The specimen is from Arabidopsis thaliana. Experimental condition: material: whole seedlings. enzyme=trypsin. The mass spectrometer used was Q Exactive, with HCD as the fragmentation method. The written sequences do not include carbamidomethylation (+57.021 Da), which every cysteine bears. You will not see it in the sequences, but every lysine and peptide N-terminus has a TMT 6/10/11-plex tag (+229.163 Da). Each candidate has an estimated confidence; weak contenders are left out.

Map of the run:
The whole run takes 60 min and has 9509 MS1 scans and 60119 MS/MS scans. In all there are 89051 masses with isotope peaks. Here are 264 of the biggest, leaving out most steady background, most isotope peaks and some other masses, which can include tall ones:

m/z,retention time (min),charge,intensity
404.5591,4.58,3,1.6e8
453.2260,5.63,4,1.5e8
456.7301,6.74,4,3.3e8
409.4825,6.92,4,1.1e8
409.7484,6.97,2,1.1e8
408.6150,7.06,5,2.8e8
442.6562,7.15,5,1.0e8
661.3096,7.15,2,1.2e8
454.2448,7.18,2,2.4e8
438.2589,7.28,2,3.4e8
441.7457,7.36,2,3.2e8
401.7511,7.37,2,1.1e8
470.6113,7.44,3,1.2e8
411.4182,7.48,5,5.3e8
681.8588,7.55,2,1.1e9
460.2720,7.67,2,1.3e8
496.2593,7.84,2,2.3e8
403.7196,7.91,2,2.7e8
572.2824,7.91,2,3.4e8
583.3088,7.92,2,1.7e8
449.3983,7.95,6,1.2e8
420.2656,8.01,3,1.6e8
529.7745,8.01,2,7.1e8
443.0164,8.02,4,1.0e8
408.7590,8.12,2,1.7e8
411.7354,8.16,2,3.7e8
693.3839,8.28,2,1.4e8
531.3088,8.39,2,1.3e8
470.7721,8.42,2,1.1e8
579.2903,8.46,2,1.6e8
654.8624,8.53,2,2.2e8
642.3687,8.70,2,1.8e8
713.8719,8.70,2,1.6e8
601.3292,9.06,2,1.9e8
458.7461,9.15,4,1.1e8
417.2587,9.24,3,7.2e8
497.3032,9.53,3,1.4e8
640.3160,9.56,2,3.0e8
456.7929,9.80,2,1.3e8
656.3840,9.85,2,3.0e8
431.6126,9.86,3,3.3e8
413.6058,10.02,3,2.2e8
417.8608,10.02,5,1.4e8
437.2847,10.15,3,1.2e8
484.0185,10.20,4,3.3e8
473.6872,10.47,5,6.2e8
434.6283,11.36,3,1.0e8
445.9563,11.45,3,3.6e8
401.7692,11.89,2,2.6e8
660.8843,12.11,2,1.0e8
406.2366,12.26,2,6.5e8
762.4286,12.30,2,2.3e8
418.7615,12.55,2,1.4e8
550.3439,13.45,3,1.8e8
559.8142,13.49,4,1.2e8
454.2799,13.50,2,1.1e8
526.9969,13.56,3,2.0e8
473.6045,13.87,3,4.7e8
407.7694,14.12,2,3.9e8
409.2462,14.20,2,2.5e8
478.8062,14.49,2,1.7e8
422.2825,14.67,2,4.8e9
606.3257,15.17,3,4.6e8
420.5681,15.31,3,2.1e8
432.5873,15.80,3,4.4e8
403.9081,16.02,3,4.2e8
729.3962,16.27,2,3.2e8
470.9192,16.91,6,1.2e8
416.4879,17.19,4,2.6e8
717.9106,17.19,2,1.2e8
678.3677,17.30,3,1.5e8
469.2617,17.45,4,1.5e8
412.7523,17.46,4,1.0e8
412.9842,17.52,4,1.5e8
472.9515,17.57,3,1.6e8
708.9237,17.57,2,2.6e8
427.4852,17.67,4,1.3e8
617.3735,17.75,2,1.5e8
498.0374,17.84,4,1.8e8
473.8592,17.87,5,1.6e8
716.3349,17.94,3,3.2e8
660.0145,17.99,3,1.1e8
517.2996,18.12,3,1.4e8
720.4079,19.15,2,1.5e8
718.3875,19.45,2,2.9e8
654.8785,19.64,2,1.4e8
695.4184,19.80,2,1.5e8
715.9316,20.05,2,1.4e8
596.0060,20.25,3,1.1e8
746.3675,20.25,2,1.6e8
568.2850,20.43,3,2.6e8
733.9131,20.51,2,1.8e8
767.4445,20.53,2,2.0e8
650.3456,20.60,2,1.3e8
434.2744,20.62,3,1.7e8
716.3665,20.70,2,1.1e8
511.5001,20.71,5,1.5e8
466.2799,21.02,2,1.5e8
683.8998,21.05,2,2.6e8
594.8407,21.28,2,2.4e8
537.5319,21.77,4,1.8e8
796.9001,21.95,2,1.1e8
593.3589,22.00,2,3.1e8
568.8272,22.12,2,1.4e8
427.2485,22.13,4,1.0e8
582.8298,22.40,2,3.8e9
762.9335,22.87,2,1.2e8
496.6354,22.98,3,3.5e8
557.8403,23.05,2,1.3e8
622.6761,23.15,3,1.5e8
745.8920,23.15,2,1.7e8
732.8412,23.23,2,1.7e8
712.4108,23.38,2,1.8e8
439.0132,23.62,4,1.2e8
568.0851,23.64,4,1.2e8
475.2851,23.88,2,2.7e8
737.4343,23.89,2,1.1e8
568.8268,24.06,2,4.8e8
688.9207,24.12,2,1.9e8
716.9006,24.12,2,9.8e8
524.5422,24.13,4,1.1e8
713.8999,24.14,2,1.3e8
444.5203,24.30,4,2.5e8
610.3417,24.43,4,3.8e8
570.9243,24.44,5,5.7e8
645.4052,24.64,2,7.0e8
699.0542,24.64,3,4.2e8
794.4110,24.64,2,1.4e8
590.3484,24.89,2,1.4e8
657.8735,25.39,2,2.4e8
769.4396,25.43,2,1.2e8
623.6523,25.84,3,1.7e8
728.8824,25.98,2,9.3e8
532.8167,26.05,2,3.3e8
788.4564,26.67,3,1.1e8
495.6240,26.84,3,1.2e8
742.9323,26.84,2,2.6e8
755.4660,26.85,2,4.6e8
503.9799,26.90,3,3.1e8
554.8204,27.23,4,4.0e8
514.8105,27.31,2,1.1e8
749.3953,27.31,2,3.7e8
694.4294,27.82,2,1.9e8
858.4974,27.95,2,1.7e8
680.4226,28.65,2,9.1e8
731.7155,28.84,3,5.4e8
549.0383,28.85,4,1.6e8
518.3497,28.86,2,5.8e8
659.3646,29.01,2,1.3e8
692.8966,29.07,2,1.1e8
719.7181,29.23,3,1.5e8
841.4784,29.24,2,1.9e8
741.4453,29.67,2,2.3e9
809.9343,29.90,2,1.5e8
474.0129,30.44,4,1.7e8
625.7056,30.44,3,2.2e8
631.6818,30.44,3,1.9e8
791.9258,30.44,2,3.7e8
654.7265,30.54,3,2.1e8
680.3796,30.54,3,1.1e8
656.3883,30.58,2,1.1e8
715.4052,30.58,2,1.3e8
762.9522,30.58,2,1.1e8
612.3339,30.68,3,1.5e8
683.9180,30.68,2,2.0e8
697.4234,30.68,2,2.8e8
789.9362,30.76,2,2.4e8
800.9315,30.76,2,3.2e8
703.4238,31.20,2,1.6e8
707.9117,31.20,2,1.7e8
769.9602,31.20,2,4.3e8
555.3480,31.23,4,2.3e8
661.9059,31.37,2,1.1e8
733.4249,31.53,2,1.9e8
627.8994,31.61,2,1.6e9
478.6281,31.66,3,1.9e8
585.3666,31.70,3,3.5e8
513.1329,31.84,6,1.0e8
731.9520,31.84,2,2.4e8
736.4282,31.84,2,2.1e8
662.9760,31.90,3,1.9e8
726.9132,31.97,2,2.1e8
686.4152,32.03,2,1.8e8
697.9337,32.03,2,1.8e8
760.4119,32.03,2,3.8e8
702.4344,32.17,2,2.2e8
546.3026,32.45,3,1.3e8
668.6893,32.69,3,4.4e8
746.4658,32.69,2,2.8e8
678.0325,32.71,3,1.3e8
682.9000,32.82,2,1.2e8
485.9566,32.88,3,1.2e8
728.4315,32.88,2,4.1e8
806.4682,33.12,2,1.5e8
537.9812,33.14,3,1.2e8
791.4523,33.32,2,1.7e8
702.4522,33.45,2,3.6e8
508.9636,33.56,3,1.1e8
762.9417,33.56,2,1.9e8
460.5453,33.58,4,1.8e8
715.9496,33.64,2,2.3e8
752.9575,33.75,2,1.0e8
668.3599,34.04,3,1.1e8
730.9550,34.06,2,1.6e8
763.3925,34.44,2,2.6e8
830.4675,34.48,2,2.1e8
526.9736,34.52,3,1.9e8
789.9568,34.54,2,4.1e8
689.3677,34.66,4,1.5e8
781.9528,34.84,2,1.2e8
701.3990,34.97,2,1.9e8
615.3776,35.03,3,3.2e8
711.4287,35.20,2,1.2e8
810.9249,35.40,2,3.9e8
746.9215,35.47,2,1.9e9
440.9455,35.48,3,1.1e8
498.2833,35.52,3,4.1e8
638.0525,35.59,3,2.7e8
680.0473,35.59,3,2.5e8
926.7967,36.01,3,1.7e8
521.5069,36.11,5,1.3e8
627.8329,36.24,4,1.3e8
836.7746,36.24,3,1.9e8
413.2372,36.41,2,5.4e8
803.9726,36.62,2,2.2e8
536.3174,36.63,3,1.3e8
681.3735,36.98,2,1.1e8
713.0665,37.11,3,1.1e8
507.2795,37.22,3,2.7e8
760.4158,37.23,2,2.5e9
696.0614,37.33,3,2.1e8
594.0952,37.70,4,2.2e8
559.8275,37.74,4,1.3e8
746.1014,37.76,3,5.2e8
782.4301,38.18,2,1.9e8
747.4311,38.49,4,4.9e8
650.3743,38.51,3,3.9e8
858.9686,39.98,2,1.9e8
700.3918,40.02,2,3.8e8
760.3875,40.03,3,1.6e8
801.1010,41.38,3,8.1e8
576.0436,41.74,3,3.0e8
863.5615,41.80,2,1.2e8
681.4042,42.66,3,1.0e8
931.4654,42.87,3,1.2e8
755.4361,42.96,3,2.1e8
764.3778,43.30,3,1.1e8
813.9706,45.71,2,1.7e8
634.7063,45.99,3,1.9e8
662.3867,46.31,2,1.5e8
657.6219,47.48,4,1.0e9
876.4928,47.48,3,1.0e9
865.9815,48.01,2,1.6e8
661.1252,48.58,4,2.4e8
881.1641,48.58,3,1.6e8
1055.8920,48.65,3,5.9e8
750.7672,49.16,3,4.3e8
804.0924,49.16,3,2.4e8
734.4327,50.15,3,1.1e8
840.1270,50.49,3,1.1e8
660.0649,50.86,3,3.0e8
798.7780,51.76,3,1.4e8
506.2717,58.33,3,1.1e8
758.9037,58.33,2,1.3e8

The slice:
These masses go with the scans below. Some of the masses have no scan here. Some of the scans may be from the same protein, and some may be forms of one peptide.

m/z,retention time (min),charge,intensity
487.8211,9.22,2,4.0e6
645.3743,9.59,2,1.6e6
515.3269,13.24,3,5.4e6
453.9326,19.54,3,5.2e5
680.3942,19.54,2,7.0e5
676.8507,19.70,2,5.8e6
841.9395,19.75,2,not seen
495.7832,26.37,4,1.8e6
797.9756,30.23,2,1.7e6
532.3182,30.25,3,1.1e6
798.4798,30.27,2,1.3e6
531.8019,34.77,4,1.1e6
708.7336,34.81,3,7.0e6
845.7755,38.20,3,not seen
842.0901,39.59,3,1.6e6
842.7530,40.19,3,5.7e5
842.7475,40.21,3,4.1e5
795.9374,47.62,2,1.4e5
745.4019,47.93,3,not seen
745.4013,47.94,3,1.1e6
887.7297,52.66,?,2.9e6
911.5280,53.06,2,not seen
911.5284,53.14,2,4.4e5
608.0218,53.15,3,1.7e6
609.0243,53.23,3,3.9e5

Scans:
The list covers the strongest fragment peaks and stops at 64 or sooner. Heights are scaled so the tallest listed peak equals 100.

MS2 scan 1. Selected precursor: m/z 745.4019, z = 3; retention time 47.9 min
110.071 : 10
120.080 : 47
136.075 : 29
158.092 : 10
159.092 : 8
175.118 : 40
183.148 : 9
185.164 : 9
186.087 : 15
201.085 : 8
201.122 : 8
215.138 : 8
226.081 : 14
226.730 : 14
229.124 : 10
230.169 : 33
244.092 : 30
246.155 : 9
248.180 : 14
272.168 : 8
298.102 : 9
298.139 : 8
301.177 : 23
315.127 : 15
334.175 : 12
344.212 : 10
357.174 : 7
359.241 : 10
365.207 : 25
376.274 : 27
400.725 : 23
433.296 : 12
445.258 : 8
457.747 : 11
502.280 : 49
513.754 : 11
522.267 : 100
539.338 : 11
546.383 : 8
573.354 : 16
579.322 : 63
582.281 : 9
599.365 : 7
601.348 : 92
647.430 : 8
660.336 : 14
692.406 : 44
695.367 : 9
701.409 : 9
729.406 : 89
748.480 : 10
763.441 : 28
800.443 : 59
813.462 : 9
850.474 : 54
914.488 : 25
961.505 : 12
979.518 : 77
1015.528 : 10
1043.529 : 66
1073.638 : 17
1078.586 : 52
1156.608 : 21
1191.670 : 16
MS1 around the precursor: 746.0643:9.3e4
What each peak is: y1 +R = 175.118 | y2 +A = 246.155 | y3 +I = 359.241 | y5 +GY = 579.322 | y6 +L = 692.406 | y7 +A = 763.441 | y8 +S = 850.474 | y9 +E = 979.518 | y10 +V = 1078.586 | y11 +L = 1191.670 | b1 +N = 344.212 | b2 +T = 445.258 | b3 +G = 502.280 | b4 +V = 601.348 | b5 +Q = 729.406 | b6 +A = 800.443 | b7 +N = 914.488 | b8 +E = 1043.529 | b9 +L = 1156.608 | y1-NH3 = 158.092 | y9-H2O = 961.505 | a4 = 573.354 | a5 = 701.409 | a8 = 1015.528 | AN internal = 186.087 | NE-H2O internal = 226.081 | NE internal = 244.092 | ANE internal = 315.127 | LGY internal = 334.175 | NEL internal = 357.174 | immonium Y = 136.075 | cleaved tag = 230.169
Sequences that fit:
1. NTGVQANELVESALGYIAR | firm, 99%

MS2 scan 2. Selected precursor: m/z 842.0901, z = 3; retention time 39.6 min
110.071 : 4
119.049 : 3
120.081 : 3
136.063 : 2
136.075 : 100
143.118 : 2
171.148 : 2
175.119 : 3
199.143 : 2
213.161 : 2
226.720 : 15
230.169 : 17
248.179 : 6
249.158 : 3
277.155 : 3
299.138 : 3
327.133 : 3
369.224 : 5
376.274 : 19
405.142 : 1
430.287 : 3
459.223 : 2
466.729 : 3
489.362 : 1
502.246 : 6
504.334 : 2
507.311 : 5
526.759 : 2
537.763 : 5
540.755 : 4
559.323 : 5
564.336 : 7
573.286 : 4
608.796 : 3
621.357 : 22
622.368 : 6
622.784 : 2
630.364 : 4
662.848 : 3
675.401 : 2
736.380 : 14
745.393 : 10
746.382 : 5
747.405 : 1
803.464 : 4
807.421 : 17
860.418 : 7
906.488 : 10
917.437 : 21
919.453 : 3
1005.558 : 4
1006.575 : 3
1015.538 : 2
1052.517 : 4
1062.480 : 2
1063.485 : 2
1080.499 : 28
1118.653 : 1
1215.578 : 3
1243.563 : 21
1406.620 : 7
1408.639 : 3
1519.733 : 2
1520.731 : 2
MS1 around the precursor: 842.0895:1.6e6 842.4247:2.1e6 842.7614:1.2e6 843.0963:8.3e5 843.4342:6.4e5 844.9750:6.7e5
What each peak is: y1 +K = 376.274 | y2 +M = 507.311 | y3 +G = 564.336 | y4 +G = 621.357 | y5 +D = 736.380 | y6 +A = 807.421 | y7 +V = 906.488 | y8 +V = 1005.558 | y9 +L = 1118.653 | b2 +TV = 430.287 | b3 +E = 559.323 | b4 +A = 630.364 | b5 +D = 745.393 | b6 +N[Deamidated] = 860.418 | b7 +G = 917.437 | b8 +Y = 1080.499 | b9 +Y = 1243.563 | b10 +Y = 1406.620 | b8-H2O = 1062.480 | b8-NH3 = 1063.485 | a8 = 1052.517 | a9 = 1215.578 | VV-CO internal = 171.148 | VV internal = 199.143 | LV internal = 213.161 | YL-CO internal = 249.158 | YL internal = 277.155 | YY-CO internal = 299.138 | YY internal = 327.133 | immonium Y = 136.075 | cleaved tag = 230.169 | y4 M+1 = 622.368 | y8 M+1 = 1006.575
Sequences that fit:
1. TVEADN[Deamidated]GYYYLVVADGGMK | firm, 98%

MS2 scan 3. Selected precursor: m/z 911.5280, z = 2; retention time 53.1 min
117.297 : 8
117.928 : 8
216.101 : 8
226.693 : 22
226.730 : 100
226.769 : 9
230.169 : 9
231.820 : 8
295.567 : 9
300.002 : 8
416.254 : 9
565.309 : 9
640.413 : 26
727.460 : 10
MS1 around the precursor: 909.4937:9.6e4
What each peak is: y6 = 640.413 | b1 +W = 416.254 | b4 +VVL = 727.460 | cleaved tag = 230.169
Sequences that fit:
1. WVVLPGWDPVVAVR | tentative, 60%

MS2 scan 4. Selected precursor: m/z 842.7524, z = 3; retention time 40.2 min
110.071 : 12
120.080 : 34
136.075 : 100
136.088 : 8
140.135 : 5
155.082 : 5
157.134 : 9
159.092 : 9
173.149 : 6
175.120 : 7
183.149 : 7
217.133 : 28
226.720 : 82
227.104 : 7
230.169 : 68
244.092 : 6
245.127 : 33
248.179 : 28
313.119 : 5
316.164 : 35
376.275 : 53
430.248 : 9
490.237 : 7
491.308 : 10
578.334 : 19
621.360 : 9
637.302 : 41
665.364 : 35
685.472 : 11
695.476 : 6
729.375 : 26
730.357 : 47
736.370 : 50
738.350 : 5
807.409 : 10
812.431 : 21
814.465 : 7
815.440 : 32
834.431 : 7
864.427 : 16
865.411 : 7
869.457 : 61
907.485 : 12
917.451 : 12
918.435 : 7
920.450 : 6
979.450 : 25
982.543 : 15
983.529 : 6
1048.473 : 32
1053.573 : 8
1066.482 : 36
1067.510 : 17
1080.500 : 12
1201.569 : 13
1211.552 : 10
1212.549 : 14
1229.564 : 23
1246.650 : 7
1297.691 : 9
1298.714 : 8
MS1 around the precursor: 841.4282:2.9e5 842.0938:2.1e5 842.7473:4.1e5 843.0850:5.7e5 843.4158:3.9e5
What each peak is: y1 +K = 376.275 | y2 +D = 491.308 | y3 +S = 578.334 | y4 +S = 665.364 | y5 +F = 812.431 | y6 +G = 869.457 | y7 +I = 982.543 | y8 +A = 1053.573 | y10 +PF = 1297.691 | b3 +DYE = 637.302 | b4 +V = 736.370 | b5 +Q = 864.427 | b6 +D = 979.450 | b7 +S = 1066.482 | b8 +Y = 1229.564 | b7-H2O = 1048.473 | b8-H2O = 1211.552 | a8 = 1201.569 | PF-CO internal = 217.133 | QD internal = 244.092 | PF internal = 245.127 | PFA internal = 316.164 | immonium F = 120.080 | immonium Y = 136.075 | cleaved tag = 230.169 | b8-H2O M+1 = 1212.549 | y10 M+1 = 1298.714
Sequences that fit:
1. DYEVQDSYPFAIGFSSDK | firm, 99%

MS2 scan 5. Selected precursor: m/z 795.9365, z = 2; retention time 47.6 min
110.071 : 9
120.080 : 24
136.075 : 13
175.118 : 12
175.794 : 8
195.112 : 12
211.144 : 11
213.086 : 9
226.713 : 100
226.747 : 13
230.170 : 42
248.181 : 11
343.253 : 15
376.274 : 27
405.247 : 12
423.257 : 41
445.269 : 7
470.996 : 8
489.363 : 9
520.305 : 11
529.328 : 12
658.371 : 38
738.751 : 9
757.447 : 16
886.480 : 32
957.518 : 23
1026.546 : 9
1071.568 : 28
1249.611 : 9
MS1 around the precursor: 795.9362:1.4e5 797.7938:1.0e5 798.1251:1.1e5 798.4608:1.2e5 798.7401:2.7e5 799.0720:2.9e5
What each peak is: y4 = 423.257 | y5 +P = 520.305 | b1 +I = 343.253 | b2 +W = 529.328 | b3 +E = 658.371 | b4 +V = 757.447 | b5 +E = 886.480 | b6 +A = 957.518 | b7 +N = 1071.568 | y2-H2O = 211.144 | y4-H2O = 405.247 | cleaved tag = 230.170
Sequences that fit:
1. IWEVEANPPPLP | firm, 99%

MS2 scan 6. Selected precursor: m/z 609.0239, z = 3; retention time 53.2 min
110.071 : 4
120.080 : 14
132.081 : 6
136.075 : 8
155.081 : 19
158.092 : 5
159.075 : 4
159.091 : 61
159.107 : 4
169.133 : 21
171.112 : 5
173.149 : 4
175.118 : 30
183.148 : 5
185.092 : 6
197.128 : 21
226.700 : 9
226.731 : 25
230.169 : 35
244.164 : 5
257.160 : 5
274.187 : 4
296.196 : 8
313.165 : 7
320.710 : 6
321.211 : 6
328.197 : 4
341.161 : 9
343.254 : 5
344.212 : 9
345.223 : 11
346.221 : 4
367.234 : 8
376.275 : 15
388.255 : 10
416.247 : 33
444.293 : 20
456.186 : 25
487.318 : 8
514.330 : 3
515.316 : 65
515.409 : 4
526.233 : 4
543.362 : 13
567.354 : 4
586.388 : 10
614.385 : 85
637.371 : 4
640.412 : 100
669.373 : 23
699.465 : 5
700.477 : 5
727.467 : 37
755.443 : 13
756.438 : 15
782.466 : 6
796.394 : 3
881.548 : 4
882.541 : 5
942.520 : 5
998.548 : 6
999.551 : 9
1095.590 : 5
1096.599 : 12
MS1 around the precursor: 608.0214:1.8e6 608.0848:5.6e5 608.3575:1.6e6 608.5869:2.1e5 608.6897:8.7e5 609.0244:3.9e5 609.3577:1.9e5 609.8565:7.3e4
What each peak is: y1 +R = 175.118 | y2 +V = 274.187 | y3 +A = 345.223 | y4 +V = 444.293 | y5 +V = 543.362 | y6 +P = 640.412 | y6++ = 320.710 | y7 +D = 755.443 | y9 +GW = 998.548 | y10 +P = 1095.590 | b1 +W = 416.247 | b2 +V = 515.316 | b3 +V = 614.385 | b4 +L = 727.467 | b6 +PG = 881.548 | y1-NH3 = 158.092 | y2-NH3 = 257.160 | y3-NH3 = 328.197 | a1 = 388.255 | a2 = 487.318 | a3 = 586.388 | a4 = 699.465 | PG internal = 155.081 | PV-CO internal = 169.133 | VA internal = 171.112 | PV internal = 197.128 | PVV internal = 296.196 | PGW internal = 341.161 | VLPG internal = 367.234 | PGWD internal = 456.186 | immonium W = 159.091 | cleaved tag = 230.169 | y6++ M+1 = 321.211 | y3 M+1 = 346.221 | a4 M+1 = 700.477 | y7 M+1 = 756.438 | b6 M+1 = 882.541 | y9 M+1 = 999.551 | y10 M+1 = 1096.599
Sequences that fit:
1. WVVLPGWDPVVAVR at M+3 | firm, 99%

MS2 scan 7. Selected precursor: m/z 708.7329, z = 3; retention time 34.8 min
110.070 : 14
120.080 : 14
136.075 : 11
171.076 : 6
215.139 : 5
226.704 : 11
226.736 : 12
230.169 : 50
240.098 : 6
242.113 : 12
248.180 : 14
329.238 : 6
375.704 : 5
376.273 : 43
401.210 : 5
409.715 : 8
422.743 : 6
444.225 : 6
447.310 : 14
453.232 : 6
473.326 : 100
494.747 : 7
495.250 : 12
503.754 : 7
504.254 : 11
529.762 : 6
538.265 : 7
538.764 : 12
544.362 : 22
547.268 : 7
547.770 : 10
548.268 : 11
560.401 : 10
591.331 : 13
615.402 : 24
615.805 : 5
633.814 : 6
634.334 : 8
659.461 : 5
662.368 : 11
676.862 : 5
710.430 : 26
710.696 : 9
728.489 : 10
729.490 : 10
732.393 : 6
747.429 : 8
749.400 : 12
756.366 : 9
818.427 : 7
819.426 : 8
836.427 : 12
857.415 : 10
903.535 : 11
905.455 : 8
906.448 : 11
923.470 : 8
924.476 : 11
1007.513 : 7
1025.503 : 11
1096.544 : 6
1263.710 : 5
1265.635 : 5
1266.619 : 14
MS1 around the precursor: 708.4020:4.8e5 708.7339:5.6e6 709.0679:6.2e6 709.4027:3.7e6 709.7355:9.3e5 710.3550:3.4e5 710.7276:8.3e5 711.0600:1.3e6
What each peak is: y1 +K = 376.273 | y2 +P = 473.326 | y3 +A = 544.362 | y4 +A = 615.402 | y5 +L = 728.489 | b1 +V = 329.238 | b3 +FD = 591.331 | b4 +A = 662.368 | b5 +S = 749.400 | b6 +S = 836.427 | b7 +S = 923.470 | b6-H2O = 818.427 | b7-H2O = 905.455 | b11-H2O = 1265.635 | immonium F = 120.080 | cleaved tag = 230.169
Sequences that fit:
1. VFDASSSTSATLLAAPK | firm, 99%

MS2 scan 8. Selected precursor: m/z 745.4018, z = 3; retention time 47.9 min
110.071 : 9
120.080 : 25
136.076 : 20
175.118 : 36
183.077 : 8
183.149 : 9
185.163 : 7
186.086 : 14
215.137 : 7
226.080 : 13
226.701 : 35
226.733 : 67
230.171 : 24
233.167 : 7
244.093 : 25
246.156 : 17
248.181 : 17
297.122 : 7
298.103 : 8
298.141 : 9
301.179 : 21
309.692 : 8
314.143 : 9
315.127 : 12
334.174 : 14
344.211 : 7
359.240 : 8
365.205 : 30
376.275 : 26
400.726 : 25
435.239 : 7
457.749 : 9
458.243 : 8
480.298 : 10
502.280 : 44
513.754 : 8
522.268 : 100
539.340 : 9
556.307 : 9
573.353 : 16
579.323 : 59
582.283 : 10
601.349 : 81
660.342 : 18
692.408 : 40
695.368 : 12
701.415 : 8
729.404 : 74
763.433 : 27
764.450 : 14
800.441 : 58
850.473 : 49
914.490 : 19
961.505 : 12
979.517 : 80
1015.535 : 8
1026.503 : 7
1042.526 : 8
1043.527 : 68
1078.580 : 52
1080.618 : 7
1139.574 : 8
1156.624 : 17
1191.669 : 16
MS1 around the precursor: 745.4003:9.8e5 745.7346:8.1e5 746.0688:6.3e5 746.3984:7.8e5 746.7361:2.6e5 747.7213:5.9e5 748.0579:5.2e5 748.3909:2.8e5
Same precursor as scan 1 and at about the same time. The peaks in common include scan 1's y3, y5, y6, y7, y8, y9, y10 and y11.
What each peak is: y1 +R = 175.118 | y2 +A = 246.156 | y3 +I = 359.240 | y5 +GY = 579.323 | y6 +L = 692.408 | y7 +A = 763.433 | y8 +S = 850.473 | y9 +E = 979.517 | y10 +V = 1078.580 | y11 +L = 1191.669 | b1 +N = 344.211 | b3 +TG = 502.280 | b4 +V = 601.349 | b5 +Q = 729.404 | b6 +A = 800.441 | b7 +N = 914.490 | b8 +E = 1043.527 | b9 +L = 1156.624 | y9-H2O = 961.505 | b8-NH3 = 1026.503 | b9-NH3 = 1139.574 | a4 = 573.353 | a5 = 701.415 | a8 = 1015.535 | AN internal = 186.086 | NE-H2O internal = 226.080 | NE internal = 244.093 | ANE-H2O internal = 297.122 | QAN internal = 314.143 | ANE internal = 315.127 | LGY internal = 334.174 | immonium Y = 136.076 | cleaved tag = 230.171 | y7 M+1 = 764.450
Sequences that fit:
1. NTGVQANELVESALGYIAR | firm, 99%

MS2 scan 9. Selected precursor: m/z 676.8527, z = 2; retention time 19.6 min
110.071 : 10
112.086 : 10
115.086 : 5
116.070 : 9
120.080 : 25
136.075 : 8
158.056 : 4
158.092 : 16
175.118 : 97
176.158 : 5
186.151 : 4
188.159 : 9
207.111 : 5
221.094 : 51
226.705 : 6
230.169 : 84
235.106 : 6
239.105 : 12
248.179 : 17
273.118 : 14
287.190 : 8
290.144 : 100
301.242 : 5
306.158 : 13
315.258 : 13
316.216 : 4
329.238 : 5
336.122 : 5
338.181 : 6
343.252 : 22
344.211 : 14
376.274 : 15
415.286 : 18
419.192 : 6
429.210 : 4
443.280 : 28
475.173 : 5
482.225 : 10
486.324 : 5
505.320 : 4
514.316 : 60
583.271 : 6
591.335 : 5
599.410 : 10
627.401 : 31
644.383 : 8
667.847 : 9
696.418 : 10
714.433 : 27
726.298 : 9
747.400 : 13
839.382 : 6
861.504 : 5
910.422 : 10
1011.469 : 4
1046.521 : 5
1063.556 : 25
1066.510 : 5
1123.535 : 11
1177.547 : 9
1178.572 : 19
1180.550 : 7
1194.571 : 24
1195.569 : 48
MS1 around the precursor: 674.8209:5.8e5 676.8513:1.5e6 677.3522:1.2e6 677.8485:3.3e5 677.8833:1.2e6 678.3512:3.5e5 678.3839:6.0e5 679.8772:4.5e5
What each peak is: y1 +R = 175.118 | y2 +D = 290.144 | y6 = 726.298 | y7 +I = 839.382 | y8 +A = 910.422 | y10 +GV = 1066.510 | b1 +G = 287.190 | b2 +G = 344.211 | b3 +V = 443.280 | b4 +A = 514.316 | b5 +I = 627.401 | b6 +S = 714.433 | b7 +F = 861.504 | b9 +SD = 1063.556 | b10 +D = 1178.572 | y1-NH3 = 158.092 | y2-NH3 = 273.118 | y4-NH3 = 475.173 | b6-H2O = 696.418 | a2 = 316.216 | a3 = 415.286 | a4 = 486.324 | a5 = 599.410 | precursor-H2O++ = 667.847 | SF-CO internal = 207.111 | SF internal = 235.106 | immonium R-NH3 = 112.086 | immonium F = 120.080 | cleaved tag = 230.169
Sequences that fit:
1. GGVAISFSDDR | firm, 99%

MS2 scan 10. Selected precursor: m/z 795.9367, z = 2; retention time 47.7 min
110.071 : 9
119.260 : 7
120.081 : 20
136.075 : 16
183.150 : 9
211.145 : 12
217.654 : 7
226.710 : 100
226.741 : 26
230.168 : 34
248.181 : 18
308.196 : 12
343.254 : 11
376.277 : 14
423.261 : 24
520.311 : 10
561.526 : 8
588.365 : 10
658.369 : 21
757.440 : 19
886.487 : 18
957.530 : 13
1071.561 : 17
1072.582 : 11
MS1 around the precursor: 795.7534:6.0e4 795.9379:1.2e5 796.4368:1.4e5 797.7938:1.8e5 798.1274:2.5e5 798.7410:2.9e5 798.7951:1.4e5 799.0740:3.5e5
Same precursor as scan 5 and at about the same time. The peaks in common include that scan's b1, b3, b4, b5, b6, b7, y4 and y5.
What each peak is: y4 = 423.261 | y5 +P = 520.311 | b1 +I = 343.254 | b3 +WE = 658.369 | b4 +V = 757.440 | b5 +E = 886.487 | b6 +A = 957.530 | b7 +N = 1071.561 | y2-H2O = 211.145 | y3-H2O = 308.196 | cleaved tag = 230.168 | b7 M+1 = 1072.582
Sequences that fit:
1. IWEVEANPPPLP | firm, 99%

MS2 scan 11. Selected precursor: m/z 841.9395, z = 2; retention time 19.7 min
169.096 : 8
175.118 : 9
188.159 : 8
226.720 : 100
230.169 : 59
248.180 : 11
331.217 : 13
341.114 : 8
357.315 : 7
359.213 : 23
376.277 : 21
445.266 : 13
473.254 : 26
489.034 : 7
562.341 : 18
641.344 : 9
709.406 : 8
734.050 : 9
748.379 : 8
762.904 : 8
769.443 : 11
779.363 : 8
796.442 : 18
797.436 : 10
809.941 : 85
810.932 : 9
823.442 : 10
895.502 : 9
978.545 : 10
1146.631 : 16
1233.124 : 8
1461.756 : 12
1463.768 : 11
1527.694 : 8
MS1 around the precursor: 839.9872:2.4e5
What each peak is: y1 +K = 376.277 | y3 +GE = 562.341 | y4 +F = 709.406 | y5 +S = 796.442 | y6 +V = 895.502 | b1 +E = 359.213 | b2 +N = 473.254 | b4 +PA = 641.344 | y7-CH4SO = 978.545 | y9-CH4SO = 1146.631 | b6-CH4SO = 823.442 | a1 = 331.217 | a2 = 445.266 | precursor-CH4SO++ = 809.941 | cleaved tag = 230.169 | y5 M+1 = 797.436
Sequences that fit:
1. ENPAM[Oxidation]VSFGEK | firm, 99%

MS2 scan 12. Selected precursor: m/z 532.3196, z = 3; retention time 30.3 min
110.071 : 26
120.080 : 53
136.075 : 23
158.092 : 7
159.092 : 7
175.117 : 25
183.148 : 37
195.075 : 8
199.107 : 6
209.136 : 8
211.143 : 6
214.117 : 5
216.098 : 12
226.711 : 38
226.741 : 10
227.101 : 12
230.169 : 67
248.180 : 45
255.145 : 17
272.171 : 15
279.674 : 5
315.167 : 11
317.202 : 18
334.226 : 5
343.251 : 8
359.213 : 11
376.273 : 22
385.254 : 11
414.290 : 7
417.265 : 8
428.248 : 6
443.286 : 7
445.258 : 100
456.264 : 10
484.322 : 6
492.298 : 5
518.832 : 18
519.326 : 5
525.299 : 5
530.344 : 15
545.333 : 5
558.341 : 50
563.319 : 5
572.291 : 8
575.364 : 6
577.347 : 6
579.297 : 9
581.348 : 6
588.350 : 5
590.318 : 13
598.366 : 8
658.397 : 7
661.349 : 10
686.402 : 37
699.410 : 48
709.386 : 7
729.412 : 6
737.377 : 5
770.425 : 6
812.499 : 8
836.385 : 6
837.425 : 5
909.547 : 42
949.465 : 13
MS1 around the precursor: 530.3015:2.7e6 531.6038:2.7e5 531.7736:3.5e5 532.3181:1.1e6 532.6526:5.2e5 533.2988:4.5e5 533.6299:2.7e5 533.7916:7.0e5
What each peak is: y1 +R = 175.117 | y2 +P = 272.171 | y3 +L = 385.254 | y4 +V = 484.322 | y5 +N = 598.366 | y6 +T = 699.410 | y7 +I = 812.499 | y8 +P = 909.547 | b1 +S = 317.202 | b2 +Q = 445.258 | b3 +L = 558.341 | b4 +Q = 686.402 | y1-NH3 = 158.092 | y2-NH3 = 255.145 | a2 = 417.265 | a3 = 530.344 | a4 = 658.397 | PI-CO internal = 183.148 | PI internal = 211.143 | NV internal = 214.117 | TN internal = 216.098 | TNV internal = 315.167 | ITNV internal = 428.248 | PITNV internal = 525.299 | cleaved tag = 230.169
Sequences that fit:
1. SQLQPITNVLPR | firm, 99%

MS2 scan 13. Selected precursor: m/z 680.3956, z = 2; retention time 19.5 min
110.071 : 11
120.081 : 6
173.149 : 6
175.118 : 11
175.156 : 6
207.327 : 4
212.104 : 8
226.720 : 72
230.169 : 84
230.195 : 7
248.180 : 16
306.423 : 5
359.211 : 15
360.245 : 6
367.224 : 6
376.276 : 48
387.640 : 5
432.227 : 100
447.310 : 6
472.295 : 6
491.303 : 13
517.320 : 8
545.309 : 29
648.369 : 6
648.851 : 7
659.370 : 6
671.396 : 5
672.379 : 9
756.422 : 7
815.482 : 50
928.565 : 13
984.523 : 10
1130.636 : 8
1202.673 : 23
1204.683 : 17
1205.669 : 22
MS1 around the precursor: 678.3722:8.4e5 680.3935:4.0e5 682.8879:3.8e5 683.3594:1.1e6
What each peak is: y1 +K = 376.276 | y2 +D = 491.303 | y5 +PNI = 815.482 | y6 +I = 928.565 | b2 +SD = 432.227 | b3 +I = 545.309 | b7 = 984.523 | a3 = 517.320 | precursor-H2O++ = 671.396 | PN internal = 212.104 | cleaved tag = 230.169
Sequences that fit:
1. SDIPNIDK | good, 90%

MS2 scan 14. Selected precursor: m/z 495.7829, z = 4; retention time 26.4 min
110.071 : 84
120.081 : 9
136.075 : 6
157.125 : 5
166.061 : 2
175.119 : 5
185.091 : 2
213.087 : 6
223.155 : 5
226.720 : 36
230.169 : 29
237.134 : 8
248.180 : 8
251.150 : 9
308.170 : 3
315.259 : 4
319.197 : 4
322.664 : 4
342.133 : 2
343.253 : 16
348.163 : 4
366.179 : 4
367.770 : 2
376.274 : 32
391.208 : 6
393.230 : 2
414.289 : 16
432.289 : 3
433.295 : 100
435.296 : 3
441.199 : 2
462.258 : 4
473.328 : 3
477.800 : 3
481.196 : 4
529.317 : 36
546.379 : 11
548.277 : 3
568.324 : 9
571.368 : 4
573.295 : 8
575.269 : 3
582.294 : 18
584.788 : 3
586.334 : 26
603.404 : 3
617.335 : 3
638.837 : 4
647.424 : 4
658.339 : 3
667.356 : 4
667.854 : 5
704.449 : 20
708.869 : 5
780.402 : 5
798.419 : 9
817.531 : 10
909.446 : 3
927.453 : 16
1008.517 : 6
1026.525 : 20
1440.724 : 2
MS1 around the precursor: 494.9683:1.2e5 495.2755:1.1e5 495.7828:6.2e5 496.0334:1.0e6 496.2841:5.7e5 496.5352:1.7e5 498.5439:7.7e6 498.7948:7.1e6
What each peak is: y1 +K = 376.274 | y2 +G = 433.295 | y3 +I = 546.379 | y4 +T = 647.424 | y5 +G = 704.449 | y6 +L = 817.531 | y7++ +H = 477.800 | b1 +I = 343.253 | b2 +A = 414.289 | b3 +D = 529.317 | b4 +G = 586.334 | b6 +PD = 798.419 | b7 +E = 927.453 | b8 +V = 1026.525 | b9++ +H = 582.294 | b10++ +L = 638.837 | b4-H2O = 568.324 | b6-H2O = 780.402 | b7-H2O = 909.446 | b8-H2O = 1008.517 | b9-H2O++ = 573.295 | b11-H2O++ = 658.339 | b12-H2O++ = 708.869 | a1 = 315.259 | PD-CO internal = 185.091 | PD internal = 213.087 | HL-CO internal = 223.155 | VH internal = 237.134 | HL internal = 251.150 | HLG internal = 308.170 | PDE internal = 342.133 | EVH-H2O internal = 348.163 | EVH internal = 366.179 | PDEV internal = 441.199 | DEVH internal = 481.196 | immonium H = 110.071 | cleaved tag = 230.169
Sequences that fit:
1. IADGPDEVHLGTIGK | firm, 99%

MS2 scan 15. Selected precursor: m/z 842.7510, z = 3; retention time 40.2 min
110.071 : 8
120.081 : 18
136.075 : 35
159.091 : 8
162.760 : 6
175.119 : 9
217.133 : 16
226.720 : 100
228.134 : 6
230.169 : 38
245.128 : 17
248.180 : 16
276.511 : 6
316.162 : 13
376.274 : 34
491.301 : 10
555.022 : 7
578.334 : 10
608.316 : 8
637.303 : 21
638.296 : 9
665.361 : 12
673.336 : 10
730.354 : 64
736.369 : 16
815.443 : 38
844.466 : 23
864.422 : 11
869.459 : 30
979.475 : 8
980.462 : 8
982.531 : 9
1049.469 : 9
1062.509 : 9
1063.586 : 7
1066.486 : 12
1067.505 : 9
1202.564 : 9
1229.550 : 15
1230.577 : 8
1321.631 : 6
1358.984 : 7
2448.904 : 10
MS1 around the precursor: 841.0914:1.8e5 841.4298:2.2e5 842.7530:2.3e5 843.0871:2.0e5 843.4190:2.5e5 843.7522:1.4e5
Same precursor as scan 4 and at about the same time. Recurring here: that scan's b7, b8, y1, y2, y3, y4, y6 and y7.
What each peak is: y1 +K = 376.274 | y2 +D = 491.301 | y3 +S = 578.334 | y4 +S = 665.361 | y6 +GF = 869.459 | y7 +I = 982.531 | b3 +DYE = 637.303 | b4 +V = 736.369 | b5 +Q = 864.422 | b7 +DS = 1066.486 | b8 +Y = 1229.550 | b7-NH3 = 1049.469 | PFA internal = 316.162 | immonium F = 120.081 | immonium Y = 136.075 | cleaved tag = 230.169 | b7 M+1 = 1067.505
Sequences that fit:
1. DYEVQDSYPFAIGFSSDK | firm, 99%

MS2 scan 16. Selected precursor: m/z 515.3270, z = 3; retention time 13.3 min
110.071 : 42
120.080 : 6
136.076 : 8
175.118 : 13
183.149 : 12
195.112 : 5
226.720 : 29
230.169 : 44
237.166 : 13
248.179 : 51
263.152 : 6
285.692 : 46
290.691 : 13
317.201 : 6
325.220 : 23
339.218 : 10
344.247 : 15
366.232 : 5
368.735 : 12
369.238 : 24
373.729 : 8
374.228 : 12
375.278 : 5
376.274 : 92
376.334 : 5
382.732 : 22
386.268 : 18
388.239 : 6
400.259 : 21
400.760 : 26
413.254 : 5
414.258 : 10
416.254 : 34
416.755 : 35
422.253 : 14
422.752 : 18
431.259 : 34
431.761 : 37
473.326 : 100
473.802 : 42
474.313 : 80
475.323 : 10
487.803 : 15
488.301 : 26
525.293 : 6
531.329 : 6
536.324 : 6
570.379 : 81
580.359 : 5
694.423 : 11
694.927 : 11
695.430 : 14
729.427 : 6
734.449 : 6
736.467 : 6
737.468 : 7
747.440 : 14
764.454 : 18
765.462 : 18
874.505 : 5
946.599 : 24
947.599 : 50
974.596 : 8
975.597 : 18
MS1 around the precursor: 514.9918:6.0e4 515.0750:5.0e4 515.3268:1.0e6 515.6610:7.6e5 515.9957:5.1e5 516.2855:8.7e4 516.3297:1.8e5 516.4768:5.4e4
What each peak is: y1 +K = 376.274 | y2 +P = 473.326 | y2++ = 237.166 | y3 +P = 570.379 | y3++ = 285.692 | y8++ = 531.329 | b1 +R = 386.268 | b3++ +PP = 290.691 | b4++ +P = 339.218 | b5 +S = 764.454 | b5++ = 382.732 | b6++ +P = 431.259 | b7 +I = 974.596 | b7++ = 487.803 | b8++ +P = 536.324 | y7-H2O = 946.599 | y7-H2O++ = 473.802 | b5-NH3 = 747.440 | b5-H2O++ = 373.729 | b6-H2O++ = 422.253 | b6-NH3++ = 422.752 | a5 = 736.467 | PP internal = 195.112 | cleaved tag = 230.169 | b6++ M+1 = 431.761
Sequences that fit:
1. RPPPSPIPPK | firm, 99%

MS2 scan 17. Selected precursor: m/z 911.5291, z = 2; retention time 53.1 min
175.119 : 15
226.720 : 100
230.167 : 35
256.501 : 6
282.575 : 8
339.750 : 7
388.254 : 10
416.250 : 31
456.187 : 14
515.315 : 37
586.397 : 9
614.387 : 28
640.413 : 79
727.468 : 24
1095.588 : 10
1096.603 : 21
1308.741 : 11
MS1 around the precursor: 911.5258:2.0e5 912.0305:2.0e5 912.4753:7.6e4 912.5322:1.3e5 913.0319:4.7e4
What each peak is: y1 +R = 175.119 | y6 = 640.413 | y10 = 1095.588 | b1 +W = 416.250 | b2 +V = 515.315 | b3 +V = 614.387 | b4 +L = 727.468 | a1 = 388.254 | a3 = 586.397 | PGWD internal = 456.187 | cleaved tag = 230.167
Sequences that fit:
1. WVVLPGWDPVVAVR | good, 90%

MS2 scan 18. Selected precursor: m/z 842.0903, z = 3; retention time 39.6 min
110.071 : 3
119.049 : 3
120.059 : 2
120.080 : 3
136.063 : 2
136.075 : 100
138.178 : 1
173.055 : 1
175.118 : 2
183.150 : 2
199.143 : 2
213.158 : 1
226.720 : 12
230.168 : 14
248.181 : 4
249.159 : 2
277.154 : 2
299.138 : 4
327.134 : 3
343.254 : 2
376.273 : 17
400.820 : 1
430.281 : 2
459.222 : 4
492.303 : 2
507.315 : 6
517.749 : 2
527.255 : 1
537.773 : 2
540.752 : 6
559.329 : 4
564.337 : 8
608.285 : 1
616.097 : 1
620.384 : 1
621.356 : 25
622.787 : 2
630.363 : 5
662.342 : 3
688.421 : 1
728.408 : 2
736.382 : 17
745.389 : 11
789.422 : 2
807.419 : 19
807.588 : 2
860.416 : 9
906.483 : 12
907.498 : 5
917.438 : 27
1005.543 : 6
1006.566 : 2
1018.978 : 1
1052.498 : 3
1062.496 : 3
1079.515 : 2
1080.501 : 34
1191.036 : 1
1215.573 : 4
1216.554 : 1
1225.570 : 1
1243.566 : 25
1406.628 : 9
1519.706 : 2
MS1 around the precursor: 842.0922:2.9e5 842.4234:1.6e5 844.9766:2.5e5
The same precursor as scan 2 and at about the same time. Shared peaks include scan 2's b10, y1, y2, y3, y4, y5, y6 and y7.
What each peak is: y1 +K = 376.273 | y2 +M = 507.315 | y3 +G = 564.337 | y4 +G = 621.356 | y5 +D = 736.382 | y6 +A = 807.419 | y7 +V = 906.483 | b2 +TV = 430.281 | b3 +E = 559.329 | b4 +A = 630.363 | b5 +D = 745.389 | b6 +N[Deamidated] = 860.416 | b7 +G = 917.438 | b8 +Y = 1080.501 | b9 +Y = 1243.566 | b10 +Y = 1406.628 | b11 +L = 1519.706 | b8-H2O = 1062.496 | a8 = 1052.498 | a9 = 1215.573 | N[Deamidated]G internal = 173.055 | VV internal = 199.143 | LV internal = 213.158 | YL-CO internal = 249.159 | YL internal = 277.154 | YY-CO internal = 299.138 | YY internal = 327.134 | immonium Y = 136.075 | cleaved tag = 230.168 | y7 M+1 = 907.498
Sequences that fit:
1. TVEADN[Deamidated]GYYYLVVADGGMK | firm, 99%

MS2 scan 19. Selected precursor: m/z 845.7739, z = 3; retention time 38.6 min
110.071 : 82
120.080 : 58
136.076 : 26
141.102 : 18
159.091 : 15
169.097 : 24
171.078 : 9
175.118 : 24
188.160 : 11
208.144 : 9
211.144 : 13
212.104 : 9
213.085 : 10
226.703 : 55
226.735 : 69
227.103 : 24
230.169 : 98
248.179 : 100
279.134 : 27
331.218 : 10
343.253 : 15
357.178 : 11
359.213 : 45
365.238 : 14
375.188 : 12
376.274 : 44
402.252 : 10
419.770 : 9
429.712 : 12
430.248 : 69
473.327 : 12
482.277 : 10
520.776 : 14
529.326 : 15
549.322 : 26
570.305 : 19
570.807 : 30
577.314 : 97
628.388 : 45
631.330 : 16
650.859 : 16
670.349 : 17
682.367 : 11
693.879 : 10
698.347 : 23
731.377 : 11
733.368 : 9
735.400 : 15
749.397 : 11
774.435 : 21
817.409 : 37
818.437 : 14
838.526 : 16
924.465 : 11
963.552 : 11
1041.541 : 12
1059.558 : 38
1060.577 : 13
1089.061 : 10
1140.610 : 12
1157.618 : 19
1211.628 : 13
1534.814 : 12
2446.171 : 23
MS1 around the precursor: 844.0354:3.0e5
What each peak is: -
Sequences that fit: not identified

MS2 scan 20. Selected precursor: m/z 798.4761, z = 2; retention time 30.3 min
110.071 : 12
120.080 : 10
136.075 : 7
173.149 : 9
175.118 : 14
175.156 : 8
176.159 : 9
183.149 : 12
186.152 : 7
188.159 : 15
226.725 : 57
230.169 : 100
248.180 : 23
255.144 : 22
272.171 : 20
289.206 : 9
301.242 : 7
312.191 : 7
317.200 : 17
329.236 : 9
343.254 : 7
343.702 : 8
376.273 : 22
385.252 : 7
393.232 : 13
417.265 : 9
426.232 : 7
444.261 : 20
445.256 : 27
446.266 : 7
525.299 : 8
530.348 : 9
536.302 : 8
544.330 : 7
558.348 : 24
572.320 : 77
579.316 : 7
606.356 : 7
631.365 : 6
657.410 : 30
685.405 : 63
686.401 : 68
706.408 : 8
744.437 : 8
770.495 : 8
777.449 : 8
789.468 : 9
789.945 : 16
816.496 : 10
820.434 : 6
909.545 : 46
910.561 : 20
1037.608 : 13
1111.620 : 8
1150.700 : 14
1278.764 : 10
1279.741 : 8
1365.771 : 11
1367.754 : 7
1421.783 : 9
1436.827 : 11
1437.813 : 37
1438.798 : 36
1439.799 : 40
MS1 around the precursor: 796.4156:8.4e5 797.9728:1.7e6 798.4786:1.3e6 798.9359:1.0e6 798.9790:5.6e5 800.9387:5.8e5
What each peak is: y1 +R = 175.118 | y2 +P = 272.171 | y3 +L = 385.252 | y8 = 909.545 | y9 +Q = 1037.608 | y10 +L = 1150.700 | y11 +Q = 1278.764 | b1 +S = 317.200 | b2 +Q = 445.256 | b3 +L = 558.348 | b4 +Q = 686.401 | b8 = 1111.620 | y2-NH3 = 255.144 | y8-H2O++ = 446.266 | y11-NH3++ = 631.365 | a1 = 289.206 | a2 = 417.265 | a3 = 530.348 | precursor-NH3++ = 789.468 | PIT internal = 312.191 | PITN internal = 426.232 | PITNV internal = 525.299 | cleaved tag = 230.169 | y8 M+1 = 910.561
Sequences that fit:
1. SQLQPITNVLPR at M+1 | firm, 99%

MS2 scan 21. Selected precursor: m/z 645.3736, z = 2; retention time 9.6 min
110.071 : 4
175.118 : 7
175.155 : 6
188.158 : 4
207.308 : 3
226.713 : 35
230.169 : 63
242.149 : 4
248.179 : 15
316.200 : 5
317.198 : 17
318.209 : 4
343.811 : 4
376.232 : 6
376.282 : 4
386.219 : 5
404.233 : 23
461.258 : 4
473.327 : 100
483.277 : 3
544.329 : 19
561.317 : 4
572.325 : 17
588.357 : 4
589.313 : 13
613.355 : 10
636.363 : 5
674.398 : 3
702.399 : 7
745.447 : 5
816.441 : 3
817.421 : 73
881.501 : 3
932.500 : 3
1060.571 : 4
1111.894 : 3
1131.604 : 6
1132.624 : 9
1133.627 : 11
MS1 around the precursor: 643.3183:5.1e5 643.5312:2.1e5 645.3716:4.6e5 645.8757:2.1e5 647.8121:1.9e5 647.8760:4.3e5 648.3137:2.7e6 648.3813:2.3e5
What each peak is: y1 +K = 376.282 | y2 +P = 473.327 | y3 +D = 588.357 | b1 +S = 317.198 | b2 +S = 404.233 | b3 +G = 461.258 | b4 +Q = 589.313 | b5 +L = 702.399 | b6 +D = 817.421 | b2-H2O = 386.219 | a2 = 376.232 | a4 = 561.317 | a5 = 674.398 | precursor-H2O++ = 636.363 | QL internal = 242.149 | cleaved tag = 230.169
Sequences that fit:
1. SSGQLDPK | firm, 99%

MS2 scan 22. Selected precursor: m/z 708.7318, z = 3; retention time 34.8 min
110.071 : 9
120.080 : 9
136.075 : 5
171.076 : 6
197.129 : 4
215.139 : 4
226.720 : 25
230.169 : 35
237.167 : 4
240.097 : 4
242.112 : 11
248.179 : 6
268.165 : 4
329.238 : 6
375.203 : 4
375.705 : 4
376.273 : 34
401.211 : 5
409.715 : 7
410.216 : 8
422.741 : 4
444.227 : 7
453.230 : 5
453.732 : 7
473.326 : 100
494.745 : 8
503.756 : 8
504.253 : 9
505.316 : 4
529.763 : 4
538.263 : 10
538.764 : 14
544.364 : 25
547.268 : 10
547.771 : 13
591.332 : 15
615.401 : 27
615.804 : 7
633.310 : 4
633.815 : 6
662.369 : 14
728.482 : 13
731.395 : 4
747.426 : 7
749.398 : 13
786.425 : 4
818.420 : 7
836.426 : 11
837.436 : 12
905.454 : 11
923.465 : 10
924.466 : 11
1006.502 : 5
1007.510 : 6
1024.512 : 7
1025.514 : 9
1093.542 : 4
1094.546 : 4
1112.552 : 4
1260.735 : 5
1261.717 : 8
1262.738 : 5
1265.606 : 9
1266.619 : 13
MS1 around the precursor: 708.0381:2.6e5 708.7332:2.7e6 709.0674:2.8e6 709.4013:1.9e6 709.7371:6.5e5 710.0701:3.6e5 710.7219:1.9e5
The same precursor as scan 7 and at about the same time. Recurring here: scan 7's b5, b6, b7, y1, y2, y3, y4 and y5.
What each peak is: y1 +K = 376.273 | y2 +P = 473.326 | y2++ = 237.167 | y3 +A = 544.364 | y4 +A = 615.401 | y5 +L = 728.482 | b1 +V = 329.238 | b3 +FD = 591.332 | b4 +A = 662.369 | b5 +S = 749.398 | b6 +S = 836.426 | b7 +S = 923.465 | b8 +T = 1024.512 | b5-H2O = 731.395 | b6-H2O = 818.420 | b7-H2O = 905.454 | b8-H2O = 1006.502 | b9-H2O = 1093.542 | b11-H2O = 1265.606 | TL-H2O internal = 197.129 | TL internal = 215.139 | immonium F = 120.080 | cleaved tag = 230.169 | b6 M+1 = 837.436 | b7 M+1 = 924.466 | b8 M+1 = 1025.514 | b9-H2O M+1 = 1094.546 | b11-H2O M+1 = 1266.619
Sequences that fit:
1. VFDASSSTSATLLAAPK | firm, 99%

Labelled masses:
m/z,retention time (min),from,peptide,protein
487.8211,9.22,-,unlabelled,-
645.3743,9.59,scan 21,SSGQLDPK,glucose-6-phosphate 1-epimerase (A0A178UC08)
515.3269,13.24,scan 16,RPPPSPIPPK,RAF1.1
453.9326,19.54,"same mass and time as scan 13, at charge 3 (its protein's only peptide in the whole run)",SDIPNIDK,ATG8G (rests on one peptide)
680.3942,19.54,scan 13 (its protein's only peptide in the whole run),SDIPNIDK,ATG8G (rests on one peptide)
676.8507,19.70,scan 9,GGVAISFSDDR,a variant or close relative of RAF1.1
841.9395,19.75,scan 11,ENPAM[Oxidation]VSFGEK,HSP70-16
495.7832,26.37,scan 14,IADGPDEVHLGTIGK,IBR3
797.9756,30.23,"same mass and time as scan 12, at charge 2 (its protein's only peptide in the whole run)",SQLQPITNVLPR,At2g30105 (rests on one peptide)
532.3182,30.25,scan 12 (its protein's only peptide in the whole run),SQLQPITNVLPR,At2g30105 (rests on one peptide)
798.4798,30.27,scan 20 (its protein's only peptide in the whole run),SQLQPITNVLPR at M+1,At2g30105 (rests on one peptide)
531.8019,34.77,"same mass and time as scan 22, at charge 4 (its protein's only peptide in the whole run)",VFDASSSTSATLLAAPK,MIC10 (rests on one peptide)
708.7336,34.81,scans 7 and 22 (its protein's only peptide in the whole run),VFDASSSTSATLLAAPK,MIC10 (rests on one peptide)
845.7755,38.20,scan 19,unlabelled,-
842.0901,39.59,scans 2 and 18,TVEADN[Deamidated]GYYYLVVADGGMK,RAF1.1
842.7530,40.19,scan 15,DYEVQDSYPFAIGFSSDK,HSP70-16
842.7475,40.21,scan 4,DYEVQDSYPFAIGFSSDK,HSP70-16
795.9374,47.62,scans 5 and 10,IWEVEANPPPLP,glucose-6-phosphate 1-epimerase (A0A178UC08)
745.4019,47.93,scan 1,NTGVQANELVESALGYIAR,IBR3
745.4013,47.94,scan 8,NTGVQANELVESALGYIAR,IBR3
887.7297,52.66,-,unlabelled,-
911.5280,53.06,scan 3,WVVLPGWDPVVAVR (uncertain),"RAF1.1, if the peptide is right"
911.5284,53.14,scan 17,WVVLPGWDPVVAVR,RAF1.1
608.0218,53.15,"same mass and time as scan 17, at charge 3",WVVLPGWDPVVAVR,RAF1.1
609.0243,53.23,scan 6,WVVLPGWDPVVAVR at M+3,RAF1.1

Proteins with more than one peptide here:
- Scans 1, 8 and 14: 2 peptides of Probable acyl-CoA dehydrogenase IBR3 (IBR3, Q8RWZ3). These scans cover residues 353-371 and 801-815 of its 824 residues.
- Scans 2, 6, 9, 16, 17 and 18: 4 peptides of Rubisco accumulation factor 1.1, chloroplastic (RAF1.1, Q9LKR8) or of its close relatives. Scan 3 may belong here too.
- Scans 4, 11 and 15: 2 peptides of Heat shock 70 kDa protein 16 (HSP70-16, Q9SAB1). These scans cover residues 34-44 and 389-406 of its 763 residues.
- Scans 5, 10 and 21: 2 peptides of glucose-6-phosphate 1-epimerase (At5g57330, A0A178UC08). These scans cover residues 92-103 and 301-308 of its 312 residues.